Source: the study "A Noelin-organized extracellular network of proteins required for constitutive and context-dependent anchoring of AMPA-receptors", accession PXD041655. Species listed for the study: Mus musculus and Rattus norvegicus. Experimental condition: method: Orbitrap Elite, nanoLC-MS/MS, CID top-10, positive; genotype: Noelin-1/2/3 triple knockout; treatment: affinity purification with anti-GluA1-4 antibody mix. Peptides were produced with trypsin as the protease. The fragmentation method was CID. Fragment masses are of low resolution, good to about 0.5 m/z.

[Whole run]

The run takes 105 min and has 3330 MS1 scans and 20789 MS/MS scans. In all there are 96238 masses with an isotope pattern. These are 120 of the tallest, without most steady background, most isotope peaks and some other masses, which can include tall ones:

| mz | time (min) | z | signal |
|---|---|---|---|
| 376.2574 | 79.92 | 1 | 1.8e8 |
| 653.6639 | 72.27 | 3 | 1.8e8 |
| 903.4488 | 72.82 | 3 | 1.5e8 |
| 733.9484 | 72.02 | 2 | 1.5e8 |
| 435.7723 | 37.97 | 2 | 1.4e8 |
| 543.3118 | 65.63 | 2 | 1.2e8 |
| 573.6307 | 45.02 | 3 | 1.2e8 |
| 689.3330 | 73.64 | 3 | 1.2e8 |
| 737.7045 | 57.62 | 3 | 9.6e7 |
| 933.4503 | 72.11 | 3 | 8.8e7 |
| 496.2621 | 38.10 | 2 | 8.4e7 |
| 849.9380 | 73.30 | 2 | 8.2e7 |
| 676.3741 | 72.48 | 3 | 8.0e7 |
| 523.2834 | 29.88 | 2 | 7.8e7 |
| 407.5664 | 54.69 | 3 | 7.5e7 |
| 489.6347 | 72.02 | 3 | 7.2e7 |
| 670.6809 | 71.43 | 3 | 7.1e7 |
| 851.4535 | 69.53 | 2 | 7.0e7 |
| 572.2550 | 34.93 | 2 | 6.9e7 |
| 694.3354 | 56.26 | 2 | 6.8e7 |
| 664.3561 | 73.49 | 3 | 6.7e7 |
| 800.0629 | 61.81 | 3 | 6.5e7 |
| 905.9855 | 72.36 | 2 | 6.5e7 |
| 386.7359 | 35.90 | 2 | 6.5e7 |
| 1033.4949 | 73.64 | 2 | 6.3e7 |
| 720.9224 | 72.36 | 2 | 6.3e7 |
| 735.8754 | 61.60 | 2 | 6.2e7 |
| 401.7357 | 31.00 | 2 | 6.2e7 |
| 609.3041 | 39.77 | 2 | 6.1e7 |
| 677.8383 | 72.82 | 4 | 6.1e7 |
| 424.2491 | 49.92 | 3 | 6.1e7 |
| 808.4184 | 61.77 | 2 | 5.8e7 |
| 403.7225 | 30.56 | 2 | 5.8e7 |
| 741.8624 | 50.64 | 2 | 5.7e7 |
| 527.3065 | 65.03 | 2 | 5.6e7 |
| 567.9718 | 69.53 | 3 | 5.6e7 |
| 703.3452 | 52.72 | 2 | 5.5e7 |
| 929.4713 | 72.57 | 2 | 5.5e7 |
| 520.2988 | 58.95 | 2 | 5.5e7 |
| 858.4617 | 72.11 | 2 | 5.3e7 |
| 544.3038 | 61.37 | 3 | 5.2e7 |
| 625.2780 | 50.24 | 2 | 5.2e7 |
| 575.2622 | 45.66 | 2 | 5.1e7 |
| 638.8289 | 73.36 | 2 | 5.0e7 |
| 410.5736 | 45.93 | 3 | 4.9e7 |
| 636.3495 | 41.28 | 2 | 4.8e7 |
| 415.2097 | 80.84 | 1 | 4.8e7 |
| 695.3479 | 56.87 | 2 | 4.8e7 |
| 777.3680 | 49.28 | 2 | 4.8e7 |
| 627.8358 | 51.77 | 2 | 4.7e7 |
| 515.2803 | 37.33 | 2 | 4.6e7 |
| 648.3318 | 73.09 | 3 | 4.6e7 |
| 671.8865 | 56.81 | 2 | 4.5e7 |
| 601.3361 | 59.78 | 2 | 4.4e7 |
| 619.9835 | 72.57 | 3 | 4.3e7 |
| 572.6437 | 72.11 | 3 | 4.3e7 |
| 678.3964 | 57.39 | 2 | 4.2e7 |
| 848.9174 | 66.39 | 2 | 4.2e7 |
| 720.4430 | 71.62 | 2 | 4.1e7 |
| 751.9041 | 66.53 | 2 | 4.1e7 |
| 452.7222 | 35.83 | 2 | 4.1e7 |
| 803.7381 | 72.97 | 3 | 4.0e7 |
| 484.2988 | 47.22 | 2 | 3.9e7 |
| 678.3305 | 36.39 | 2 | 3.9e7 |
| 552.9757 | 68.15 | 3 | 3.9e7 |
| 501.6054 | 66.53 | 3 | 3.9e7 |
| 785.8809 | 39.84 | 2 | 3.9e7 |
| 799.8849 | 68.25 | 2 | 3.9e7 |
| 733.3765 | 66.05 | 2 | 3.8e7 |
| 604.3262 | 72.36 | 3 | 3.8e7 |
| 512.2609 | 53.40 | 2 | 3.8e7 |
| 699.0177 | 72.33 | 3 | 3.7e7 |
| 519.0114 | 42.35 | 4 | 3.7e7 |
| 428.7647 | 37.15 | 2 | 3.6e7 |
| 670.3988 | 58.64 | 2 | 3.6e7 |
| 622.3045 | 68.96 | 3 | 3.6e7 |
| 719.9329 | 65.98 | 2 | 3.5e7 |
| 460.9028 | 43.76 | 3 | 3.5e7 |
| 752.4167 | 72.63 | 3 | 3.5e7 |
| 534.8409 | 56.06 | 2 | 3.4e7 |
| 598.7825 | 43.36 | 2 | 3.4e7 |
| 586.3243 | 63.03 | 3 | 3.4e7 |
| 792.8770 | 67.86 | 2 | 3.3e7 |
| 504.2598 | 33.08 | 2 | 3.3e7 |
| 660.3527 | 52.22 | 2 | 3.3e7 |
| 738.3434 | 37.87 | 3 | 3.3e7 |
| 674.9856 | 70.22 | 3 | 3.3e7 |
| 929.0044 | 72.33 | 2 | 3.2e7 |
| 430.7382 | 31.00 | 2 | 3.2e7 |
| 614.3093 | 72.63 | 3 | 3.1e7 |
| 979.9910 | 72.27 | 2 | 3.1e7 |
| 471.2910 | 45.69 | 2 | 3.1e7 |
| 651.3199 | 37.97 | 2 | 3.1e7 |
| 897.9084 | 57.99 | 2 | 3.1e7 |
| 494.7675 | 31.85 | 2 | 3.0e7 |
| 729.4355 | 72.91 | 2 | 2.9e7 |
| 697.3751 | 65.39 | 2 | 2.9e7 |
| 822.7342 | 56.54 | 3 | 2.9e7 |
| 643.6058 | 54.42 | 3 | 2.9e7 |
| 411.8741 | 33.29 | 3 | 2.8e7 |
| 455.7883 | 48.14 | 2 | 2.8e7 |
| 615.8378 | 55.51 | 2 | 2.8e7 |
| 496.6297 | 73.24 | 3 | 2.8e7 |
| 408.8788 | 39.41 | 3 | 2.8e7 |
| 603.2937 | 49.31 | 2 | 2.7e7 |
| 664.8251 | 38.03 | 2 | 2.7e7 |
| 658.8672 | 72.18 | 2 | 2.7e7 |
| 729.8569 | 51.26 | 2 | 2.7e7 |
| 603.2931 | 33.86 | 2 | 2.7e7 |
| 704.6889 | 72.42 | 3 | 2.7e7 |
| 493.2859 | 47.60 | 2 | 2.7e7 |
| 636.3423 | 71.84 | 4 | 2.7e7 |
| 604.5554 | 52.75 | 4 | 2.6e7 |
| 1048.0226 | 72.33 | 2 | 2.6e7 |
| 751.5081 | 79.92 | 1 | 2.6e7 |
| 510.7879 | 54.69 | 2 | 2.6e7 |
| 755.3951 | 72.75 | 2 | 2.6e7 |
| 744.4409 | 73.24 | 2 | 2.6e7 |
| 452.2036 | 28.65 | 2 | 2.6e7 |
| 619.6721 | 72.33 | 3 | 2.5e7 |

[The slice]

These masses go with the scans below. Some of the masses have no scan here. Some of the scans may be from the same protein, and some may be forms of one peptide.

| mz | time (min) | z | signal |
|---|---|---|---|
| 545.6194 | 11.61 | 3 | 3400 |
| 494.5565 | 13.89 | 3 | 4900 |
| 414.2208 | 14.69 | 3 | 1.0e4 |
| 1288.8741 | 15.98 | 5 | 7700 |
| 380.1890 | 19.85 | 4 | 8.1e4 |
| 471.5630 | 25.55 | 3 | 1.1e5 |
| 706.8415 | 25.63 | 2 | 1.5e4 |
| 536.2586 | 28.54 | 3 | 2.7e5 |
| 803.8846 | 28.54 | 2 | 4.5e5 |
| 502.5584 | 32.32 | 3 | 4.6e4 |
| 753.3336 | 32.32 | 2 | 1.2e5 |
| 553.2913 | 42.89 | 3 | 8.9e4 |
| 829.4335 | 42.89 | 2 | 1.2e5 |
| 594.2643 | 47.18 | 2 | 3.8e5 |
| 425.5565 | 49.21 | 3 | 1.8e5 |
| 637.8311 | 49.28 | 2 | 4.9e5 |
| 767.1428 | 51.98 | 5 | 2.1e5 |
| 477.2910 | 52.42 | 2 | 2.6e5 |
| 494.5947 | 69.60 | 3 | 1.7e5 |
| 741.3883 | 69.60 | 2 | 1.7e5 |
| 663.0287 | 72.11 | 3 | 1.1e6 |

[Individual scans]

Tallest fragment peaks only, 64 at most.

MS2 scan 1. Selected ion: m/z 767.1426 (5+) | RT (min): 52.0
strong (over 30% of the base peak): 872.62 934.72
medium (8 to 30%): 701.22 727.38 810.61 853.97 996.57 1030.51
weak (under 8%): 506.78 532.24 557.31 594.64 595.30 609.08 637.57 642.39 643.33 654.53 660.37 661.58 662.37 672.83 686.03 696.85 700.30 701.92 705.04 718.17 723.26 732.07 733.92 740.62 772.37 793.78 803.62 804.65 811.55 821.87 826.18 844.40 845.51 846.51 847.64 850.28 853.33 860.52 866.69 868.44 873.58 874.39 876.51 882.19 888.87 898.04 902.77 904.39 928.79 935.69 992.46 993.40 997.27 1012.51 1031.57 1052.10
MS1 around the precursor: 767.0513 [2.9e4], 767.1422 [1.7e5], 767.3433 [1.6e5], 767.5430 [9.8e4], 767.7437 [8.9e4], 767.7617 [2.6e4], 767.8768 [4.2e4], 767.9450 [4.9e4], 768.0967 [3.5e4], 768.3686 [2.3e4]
Sequences that fit: {"TPLYGQPSWWGEDDSGAPSEDRHQEEPYSERPK picked at isotope +1": "90%"}
From: Centrosomal protein of 170 kDa protein B (Cep170b, Q80U49)
Assignments: b6-H2O at 642.39, b6-H2O M+1 at 643.33, b6 at 660.37, y21+++ at 810.61, b8 at 844.40, b8 M+1 at 845.51, y23+++ at 872.62, y24+++ at 934.72, y25+++ at 996.57, b9 at 1030.51, b9 M+1 at 1031.57

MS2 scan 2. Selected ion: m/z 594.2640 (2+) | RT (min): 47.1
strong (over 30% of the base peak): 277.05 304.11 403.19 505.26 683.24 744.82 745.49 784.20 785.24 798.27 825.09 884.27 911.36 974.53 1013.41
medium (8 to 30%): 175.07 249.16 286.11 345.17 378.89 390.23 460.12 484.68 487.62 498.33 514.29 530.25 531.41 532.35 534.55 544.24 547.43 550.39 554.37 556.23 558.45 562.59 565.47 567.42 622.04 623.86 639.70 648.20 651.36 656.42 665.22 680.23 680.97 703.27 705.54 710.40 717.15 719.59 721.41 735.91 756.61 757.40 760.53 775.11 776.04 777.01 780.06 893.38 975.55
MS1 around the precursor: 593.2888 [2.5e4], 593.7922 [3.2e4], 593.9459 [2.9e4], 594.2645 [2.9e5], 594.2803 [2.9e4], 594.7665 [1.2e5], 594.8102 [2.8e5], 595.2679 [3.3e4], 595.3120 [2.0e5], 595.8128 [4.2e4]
Sequences that fit: not identified

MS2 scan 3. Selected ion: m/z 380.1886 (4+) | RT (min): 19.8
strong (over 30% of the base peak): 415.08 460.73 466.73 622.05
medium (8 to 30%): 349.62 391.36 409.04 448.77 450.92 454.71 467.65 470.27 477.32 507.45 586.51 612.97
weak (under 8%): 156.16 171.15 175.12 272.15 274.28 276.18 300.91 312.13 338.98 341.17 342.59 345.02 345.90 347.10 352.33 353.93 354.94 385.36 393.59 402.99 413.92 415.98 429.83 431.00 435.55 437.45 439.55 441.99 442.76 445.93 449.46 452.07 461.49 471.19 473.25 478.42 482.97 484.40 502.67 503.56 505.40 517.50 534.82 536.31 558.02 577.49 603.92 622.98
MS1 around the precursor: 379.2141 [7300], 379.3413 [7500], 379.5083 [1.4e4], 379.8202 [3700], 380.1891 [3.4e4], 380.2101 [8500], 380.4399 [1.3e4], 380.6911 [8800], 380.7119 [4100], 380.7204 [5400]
Sequences that fit: {"C[Propionamide]TAGTLHNLSHHR": "75%"}
From: Catenin beta-1 (Ctnnb1, Q02248), if the peptide is right
Assignments: y1 at 175.12, b2 at 276.18, y2 at 312.13, y10+++ at 391.36, y11+++ at 415.08, y12+++ or b12+++ at 448.77, y7++ at 450.92, y8++ at 507.45, y4 at 536.31, y10++ at 586.51, y11-H2O++ at 612.97, y11++ at 622.05

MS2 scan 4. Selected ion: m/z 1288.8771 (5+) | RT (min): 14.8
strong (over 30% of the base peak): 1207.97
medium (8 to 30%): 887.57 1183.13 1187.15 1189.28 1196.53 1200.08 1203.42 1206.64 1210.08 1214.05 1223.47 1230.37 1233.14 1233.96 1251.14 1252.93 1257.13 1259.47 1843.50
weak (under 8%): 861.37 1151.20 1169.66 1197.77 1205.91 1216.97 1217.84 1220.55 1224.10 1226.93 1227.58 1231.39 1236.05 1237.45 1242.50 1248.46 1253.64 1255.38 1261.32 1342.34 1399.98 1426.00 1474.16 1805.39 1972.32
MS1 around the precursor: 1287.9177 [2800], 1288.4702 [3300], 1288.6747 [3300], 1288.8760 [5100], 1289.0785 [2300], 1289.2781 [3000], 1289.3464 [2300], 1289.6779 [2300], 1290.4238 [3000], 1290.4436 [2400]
Sequences that fit: no peptide assigned

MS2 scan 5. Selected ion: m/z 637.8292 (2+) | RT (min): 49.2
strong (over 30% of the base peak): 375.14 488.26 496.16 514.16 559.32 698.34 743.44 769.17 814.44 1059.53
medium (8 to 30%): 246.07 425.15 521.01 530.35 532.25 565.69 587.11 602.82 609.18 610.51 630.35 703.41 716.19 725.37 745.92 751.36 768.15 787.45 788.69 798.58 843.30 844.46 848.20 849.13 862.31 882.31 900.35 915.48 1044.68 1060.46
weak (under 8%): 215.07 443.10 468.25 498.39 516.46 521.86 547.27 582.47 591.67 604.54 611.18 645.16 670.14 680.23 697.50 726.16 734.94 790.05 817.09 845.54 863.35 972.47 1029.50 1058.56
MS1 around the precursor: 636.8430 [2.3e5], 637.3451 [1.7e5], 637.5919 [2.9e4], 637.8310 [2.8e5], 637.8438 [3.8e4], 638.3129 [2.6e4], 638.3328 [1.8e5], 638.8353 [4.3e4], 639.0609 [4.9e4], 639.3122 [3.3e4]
Sequences that fit: {"ETETALAALEAR": "99%"}
From: Centrosomal protein of 170 kDa protein B (Cep170b, Q80U49)
Assignments: y2 at 246.07, y3 at 375.14, b4-H2O at 443.10, y4 at 488.26, b5-H2O at 514.16, b5 at 532.25, y5 at 559.32, y6 at 630.35, b6 at 645.16, b7-H2O at 698.34, b7 at 716.19, y7-H2O at 725.37, y7 at 743.44, b8 at 787.45, y8 at 814.44, b9 at 900.35, y9 at 915.48, b10 at 1029.50, y10 at 1044.68

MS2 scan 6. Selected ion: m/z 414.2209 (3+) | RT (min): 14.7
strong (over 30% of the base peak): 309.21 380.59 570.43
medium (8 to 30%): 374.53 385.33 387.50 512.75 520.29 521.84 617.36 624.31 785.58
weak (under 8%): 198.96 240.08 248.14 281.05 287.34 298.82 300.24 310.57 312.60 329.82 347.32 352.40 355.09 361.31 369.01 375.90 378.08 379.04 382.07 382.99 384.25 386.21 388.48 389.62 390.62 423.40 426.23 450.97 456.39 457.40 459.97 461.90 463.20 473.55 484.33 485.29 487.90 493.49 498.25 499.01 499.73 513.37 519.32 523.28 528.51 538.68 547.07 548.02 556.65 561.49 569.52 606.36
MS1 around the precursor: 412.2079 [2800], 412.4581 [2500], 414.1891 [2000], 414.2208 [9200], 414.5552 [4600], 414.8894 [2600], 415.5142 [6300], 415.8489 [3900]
Sequences that fit: {"TPEKPAPGSATGK": "99%"}
From: Ankyrin-2 (Ank2, Q8C8R3)
Assignments: y7++ at 309.21, y12+++ at 380.59, y5 at 463.20, y11-H2O++ at 512.75, y6 at 520.29, y11++ at 521.84, y12++ at 570.43, y7 at 617.36, b6 at 624.31, y9 at 785.58

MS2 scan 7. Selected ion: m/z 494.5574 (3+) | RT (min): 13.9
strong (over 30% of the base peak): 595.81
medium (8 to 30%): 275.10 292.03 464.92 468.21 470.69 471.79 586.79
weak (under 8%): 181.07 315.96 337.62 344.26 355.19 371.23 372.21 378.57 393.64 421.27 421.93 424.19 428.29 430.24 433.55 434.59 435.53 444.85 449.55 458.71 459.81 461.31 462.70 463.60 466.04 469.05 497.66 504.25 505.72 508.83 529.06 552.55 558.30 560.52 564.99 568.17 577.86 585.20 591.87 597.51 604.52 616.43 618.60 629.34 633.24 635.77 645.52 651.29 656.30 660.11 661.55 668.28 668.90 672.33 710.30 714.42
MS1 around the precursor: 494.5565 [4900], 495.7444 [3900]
Sequences that fit: no reliable match

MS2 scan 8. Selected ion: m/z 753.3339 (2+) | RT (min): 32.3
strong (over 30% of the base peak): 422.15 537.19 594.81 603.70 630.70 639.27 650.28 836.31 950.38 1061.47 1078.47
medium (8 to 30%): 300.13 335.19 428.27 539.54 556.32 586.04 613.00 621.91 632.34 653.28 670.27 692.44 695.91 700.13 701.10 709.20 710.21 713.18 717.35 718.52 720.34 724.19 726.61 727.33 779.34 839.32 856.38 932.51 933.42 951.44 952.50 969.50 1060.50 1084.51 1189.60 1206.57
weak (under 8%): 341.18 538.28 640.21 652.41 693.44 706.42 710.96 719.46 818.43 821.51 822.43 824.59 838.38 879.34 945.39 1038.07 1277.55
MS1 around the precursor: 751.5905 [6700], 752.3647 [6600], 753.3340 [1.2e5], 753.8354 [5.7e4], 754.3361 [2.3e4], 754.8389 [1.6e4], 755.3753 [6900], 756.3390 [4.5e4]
Sequences that fit: {"DLAQQNGELDSC[Carbamidomethyl]R": "99%"}
From: Centrosomal protein of 170 kDa protein B (Cep170b, Q80U49)
Assignments: b3 at 300.13, y2 at 335.19, y3 at 422.15, b4 at 428.27, y4 at 537.19, b5 at 556.32, y10++ at 603.70, y5-H2O at 632.34, y11++ at 639.27, y5 at 650.28, b6-H2O at 652.41, b6-NH3 at 653.28, b6 at 670.27, y12++ at 695.91, b7-NH3 at 710.21, b7 at 727.33, y6 at 779.34, y7-H2O at 818.43, y7 at 836.31, b8-H2O at 838.38, b8-NH3 at 839.32, b8 at 856.38, y8-NH3 at 933.42, y8 at 950.38, b9-NH3 at 952.50, b9 at 969.50, y9-NH3 at 1061.47, y9 at 1078.47, b10 at 1084.51, y10 at 1206.57, y11 at 1277.55

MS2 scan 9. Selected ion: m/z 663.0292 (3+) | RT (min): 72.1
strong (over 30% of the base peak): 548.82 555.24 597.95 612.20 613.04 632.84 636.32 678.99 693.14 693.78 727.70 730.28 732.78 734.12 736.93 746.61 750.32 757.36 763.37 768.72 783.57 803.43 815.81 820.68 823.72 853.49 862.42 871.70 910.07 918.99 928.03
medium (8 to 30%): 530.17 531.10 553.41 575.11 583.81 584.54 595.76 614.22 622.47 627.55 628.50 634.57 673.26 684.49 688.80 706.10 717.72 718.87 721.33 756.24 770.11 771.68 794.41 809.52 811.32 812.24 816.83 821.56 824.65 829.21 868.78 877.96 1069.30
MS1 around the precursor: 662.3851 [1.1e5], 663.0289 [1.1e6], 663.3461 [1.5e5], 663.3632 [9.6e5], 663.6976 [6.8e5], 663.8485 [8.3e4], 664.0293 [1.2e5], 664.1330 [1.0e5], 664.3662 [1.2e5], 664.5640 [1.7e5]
Sequences that fit: none found

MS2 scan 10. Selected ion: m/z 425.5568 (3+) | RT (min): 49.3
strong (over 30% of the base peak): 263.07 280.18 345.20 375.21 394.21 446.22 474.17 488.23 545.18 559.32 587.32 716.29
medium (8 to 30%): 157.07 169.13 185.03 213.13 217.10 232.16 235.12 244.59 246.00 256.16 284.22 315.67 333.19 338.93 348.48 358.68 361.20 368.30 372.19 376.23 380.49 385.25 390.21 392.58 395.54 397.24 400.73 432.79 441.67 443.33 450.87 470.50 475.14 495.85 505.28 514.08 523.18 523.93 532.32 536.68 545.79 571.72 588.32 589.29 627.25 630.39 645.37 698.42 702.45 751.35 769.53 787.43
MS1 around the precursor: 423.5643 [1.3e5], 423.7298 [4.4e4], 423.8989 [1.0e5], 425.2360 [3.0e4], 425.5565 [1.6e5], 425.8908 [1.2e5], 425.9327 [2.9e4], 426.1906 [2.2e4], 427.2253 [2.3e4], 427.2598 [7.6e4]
Same neutral mass as scan 5, at another charge and at about the same time. Shared peaks include that scan's b5, b6, b7, b8, y3, y4, y5 and y6.
Sequences that fit: {"ETETALAALEAR": "99%"}
From: Centrosomal protein of 170 kDa protein B (Cep170b, Q80U49)
Assignments: y1-H2O at 157.07, b2-H2O at 213.13, y5++ at 280.18, y6++ at 315.67, b7++ at 358.68, y7++ at 372.19, y3 at 375.21, y3 M+1 at 376.23, b8++ at 394.21, b9++ at 450.87, y4 at 488.23, b5 at 532.32, y5 at 559.32, y6 at 630.39, b6 at 645.37, b7 at 716.29, b8 at 787.43

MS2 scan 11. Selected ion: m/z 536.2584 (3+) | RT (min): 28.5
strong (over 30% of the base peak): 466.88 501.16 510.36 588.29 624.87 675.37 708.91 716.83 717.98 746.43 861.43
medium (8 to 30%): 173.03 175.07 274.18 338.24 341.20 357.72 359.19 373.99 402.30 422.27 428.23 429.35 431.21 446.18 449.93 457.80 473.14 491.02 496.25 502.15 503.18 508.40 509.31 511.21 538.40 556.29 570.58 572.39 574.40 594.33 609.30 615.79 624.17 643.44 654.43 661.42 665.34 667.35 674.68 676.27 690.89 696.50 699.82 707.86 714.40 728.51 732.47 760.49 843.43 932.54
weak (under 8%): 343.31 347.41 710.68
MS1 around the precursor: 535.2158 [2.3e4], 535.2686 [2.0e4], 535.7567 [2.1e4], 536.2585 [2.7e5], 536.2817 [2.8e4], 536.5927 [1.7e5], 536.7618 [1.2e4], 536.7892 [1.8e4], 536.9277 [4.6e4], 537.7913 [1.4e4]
Sequences that fit: {"TASVSGASAEASGEQVR": "99%"}
From: Centrosomal protein of 170 kDa protein B (Cep170b, Q80U49)
Assignments: b2 at 173.03, y1 at 175.07, y2 at 274.18, y6++ at 338.24, b4-H2O at 341.20, b9-H2O++ at 357.72, b4 at 359.19, y3 at 402.30, b10-H2O++ at 422.27, b5-H2O at 428.23, b10++ at 431.21, b5 at 446.18, b11++ at 466.88, b12-H2O++ at 501.16, b6 at 503.18, b12++ at 510.36, b7-H2O at 556.29, b7 at 574.40, y5 at 588.29, b14-H2O++ at 594.33, y13++ at 624.87, b8 at 661.42, b15++ at 667.35, y14++ at 674.68, y6 at 675.37, y6 M+1 at 676.27, b16-H2O++ at 707.86, b9-H2O at 714.40, b16++ at 716.83, y15++ at 717.98, b9 at 732.47, y7 at 746.43, b10-H2O at 843.43, b10 at 861.43, b11 at 932.54

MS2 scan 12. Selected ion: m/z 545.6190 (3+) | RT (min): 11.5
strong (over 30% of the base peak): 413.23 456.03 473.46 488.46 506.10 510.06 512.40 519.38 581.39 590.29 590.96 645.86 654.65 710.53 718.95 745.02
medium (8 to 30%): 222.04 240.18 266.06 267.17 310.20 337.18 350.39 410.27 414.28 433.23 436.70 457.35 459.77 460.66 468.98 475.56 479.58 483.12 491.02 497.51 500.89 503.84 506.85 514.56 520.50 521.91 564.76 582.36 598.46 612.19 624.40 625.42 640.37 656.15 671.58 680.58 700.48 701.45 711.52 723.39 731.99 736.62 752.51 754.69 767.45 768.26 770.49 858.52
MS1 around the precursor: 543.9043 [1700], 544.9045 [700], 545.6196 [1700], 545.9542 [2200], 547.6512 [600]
Against scan 6, this peptide measures about 394.19 Da heavier. The peaks in common include scan 6's b6. Moved by the same mass, divided by the ion's charge: scan 6's y11++ to 718.95 (y14++ here), y12++ to 767.45 (y15++ here).
Sequences that fit: {"TPEKPAPGSATGKHEK": "99%"}
From: Ankyrin-2 (Ank2, Q8C8R3)
Assignments: b3-H2O at 310.20, y6++ at 350.39, y3 at 413.23, b9++ at 433.23, b10++ at 468.98, b11++ at 519.38, y12++ at 590.29, y5 at 598.46, b6 at 624.40, y13++ at 654.65, b14++ at 680.58, y14++ at 718.95, b15++ at 745.02, y15++ at 767.45, y7 at 770.49

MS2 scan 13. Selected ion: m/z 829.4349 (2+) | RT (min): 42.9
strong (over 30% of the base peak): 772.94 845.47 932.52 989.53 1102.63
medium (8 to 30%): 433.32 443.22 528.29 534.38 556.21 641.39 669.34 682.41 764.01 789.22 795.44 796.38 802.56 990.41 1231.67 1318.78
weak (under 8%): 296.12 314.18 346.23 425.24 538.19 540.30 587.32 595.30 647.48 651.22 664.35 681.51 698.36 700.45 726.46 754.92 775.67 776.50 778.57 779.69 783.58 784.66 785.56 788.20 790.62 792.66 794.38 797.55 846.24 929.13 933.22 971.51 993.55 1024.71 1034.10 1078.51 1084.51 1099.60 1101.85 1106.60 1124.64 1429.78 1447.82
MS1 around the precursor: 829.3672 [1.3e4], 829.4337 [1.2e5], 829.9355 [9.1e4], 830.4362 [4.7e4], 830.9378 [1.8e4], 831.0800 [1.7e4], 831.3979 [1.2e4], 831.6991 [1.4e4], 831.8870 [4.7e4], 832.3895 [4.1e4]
Sequences that fit: {"IPESELGSPTLTSAQK": "99%"}
From: Protein TANC2 (Tanc2, A0A8L2R2A4, Rattus norvegicus)
Assignments: y3 at 346.23, y4 at 433.32, a5 at 528.29, y5 at 534.38, b5-H2O at 538.19, b5 at 556.21, a6 at 641.39, y6 at 647.48, b6 at 669.34, a7 at 698.36, b7 at 726.46, y15-H2O++ at 764.01, y15++ at 772.94, b8-H2O at 795.44, b8-H2O M+1 at 796.38, y8 at 845.47, y9 at 932.52, y10-H2O at 971.51, y10 at 989.53, y10 M+1 at 990.41, b10-H2O at 993.55, y11 at 1102.63, b11-H2O at 1106.60, b11 at 1124.64, y12 at 1231.67, y13 at 1318.78, y14-H2O at 1429.78, y14 at 1447.82

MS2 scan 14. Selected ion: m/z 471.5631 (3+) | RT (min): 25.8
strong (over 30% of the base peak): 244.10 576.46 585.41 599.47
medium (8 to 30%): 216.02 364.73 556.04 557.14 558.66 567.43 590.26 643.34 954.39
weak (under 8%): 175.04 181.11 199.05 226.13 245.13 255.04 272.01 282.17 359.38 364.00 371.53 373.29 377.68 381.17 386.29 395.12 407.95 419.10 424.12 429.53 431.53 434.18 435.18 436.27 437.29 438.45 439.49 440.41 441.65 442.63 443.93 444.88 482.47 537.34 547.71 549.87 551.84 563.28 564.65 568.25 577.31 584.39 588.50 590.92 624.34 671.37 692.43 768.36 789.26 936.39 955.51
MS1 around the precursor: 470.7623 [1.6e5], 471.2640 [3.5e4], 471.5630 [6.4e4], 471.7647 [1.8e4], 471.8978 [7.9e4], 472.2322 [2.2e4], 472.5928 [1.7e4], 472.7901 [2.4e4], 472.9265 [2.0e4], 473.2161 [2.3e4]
Sequences that fit: {"SQSFTHTPPADPK": "99%"}
From: Centrosomal protein of 170 kDa protein B (Cep170b, Q80U49)
Assignments: b2 at 216.02, y2 at 244.10, y10++ at 556.04, b11-H2O++ at 576.46, b11++ at 585.41, y11-H2O++ at 590.26, y11++ at 599.47, y6 at 624.34, b7 at 789.26

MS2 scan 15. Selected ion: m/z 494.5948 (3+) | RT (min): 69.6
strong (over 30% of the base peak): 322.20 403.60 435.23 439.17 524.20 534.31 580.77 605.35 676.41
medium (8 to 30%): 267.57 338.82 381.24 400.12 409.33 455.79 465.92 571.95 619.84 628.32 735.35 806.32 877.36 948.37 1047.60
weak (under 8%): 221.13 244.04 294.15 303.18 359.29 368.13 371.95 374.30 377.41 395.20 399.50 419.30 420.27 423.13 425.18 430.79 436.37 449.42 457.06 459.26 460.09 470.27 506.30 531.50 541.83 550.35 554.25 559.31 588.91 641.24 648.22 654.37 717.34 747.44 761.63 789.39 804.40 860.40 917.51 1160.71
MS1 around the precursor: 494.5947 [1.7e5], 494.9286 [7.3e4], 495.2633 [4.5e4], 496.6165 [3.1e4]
Sequences that fit: {"NEGVATYAAAVLFR": "99%"}
From: Catenin beta-1 (Ctnnb1, Q02248)
Assignments: b2 at 244.04, y4++ at 267.57, y5++ at 303.18, y2 at 322.20, y6++ at 338.82, b7++ at 368.13, y7++ at 374.30, b4 at 400.12, b8++ at 403.60, y3 at 435.23, y3 M+1 at 436.37, b9++ at 439.17, y8++ at 455.79, b10-H2O++ at 465.92, y9++ at 506.30, b11++ at 524.20, y4 at 534.31, y10++ at 541.83, b6-H2O at 554.25, b12-H2O++ at 571.95, b12++ at 580.77, y5 at 605.35, y12++ at 619.84, b13++ at 654.37, y6 at 676.41, b7 at 735.35, y7 at 747.44, b8 at 806.32, b9 at 877.36, b10 at 948.37, b11 at 1047.60, b12 at 1160.71

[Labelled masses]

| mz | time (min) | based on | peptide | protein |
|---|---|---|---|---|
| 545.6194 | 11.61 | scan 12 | TPEKPAPGSATGKHEK | Ank2 |
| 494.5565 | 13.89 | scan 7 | unassigned | - |
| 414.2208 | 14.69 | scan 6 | TPEKPAPGSATGK | Ank2 |
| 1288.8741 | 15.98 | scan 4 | unassigned | - |
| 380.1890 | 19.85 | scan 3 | C[Propionamide]TAGTLHNLSHHR (uncertain) | Ctnnb1, if the peptide is right |
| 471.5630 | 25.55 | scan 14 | SQSFTHTPPADPK | Cep170b |
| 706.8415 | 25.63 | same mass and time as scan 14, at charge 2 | SQSFTHTPPADPK | Cep170b |
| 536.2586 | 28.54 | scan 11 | TASVSGASAEASGEQVR | Cep170b |
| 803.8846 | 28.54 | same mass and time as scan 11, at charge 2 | TASVSGASAEASGEQVR | Cep170b |
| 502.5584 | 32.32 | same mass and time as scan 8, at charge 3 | DLAQQNGELDSC[Carbamidomethyl]R | Cep170b |
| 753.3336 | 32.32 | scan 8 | DLAQQNGELDSC[Carbamidomethyl]R | Cep170b |
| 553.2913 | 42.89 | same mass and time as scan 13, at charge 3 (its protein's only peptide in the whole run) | IPESELGSPTLTSAQK | Tanc2 (rests on one peptide) |
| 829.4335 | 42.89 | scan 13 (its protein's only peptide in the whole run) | IPESELGSPTLTSAQK | Tanc2 (rests on one peptide) |
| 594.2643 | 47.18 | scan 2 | unassigned | - |
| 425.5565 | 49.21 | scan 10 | ETETALAALEAR | Cep170b |
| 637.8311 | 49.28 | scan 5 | ETETALAALEAR | Cep170b |
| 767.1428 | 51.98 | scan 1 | TPLYGQPSWWGEDDSGAPSEDRHQEEPYSERPK picked at isotope +1 | Cep170b |
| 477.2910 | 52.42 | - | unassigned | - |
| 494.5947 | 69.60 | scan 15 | NEGVATYAAAVLFR | Ctnnb1 |
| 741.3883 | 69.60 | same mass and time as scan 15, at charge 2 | NEGVATYAAAVLFR | Ctnnb1 |
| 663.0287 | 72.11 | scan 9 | unassigned | - |

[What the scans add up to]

- Scans 1, 5, 8, 10, 11 and 14: 5 peptides of Centrosomal protein of 170 kDa protein B (Cep170b, Q80U49). These scans cover residues 164-209, 369-385, 419-431 and 910-921 of its 1574 residues.
- Scans 6 and 12: 2 peptides of Ankyrin-2 (Ank2, Q8C8R3). These scans cover residues 1905-1920 of its 3898 residues.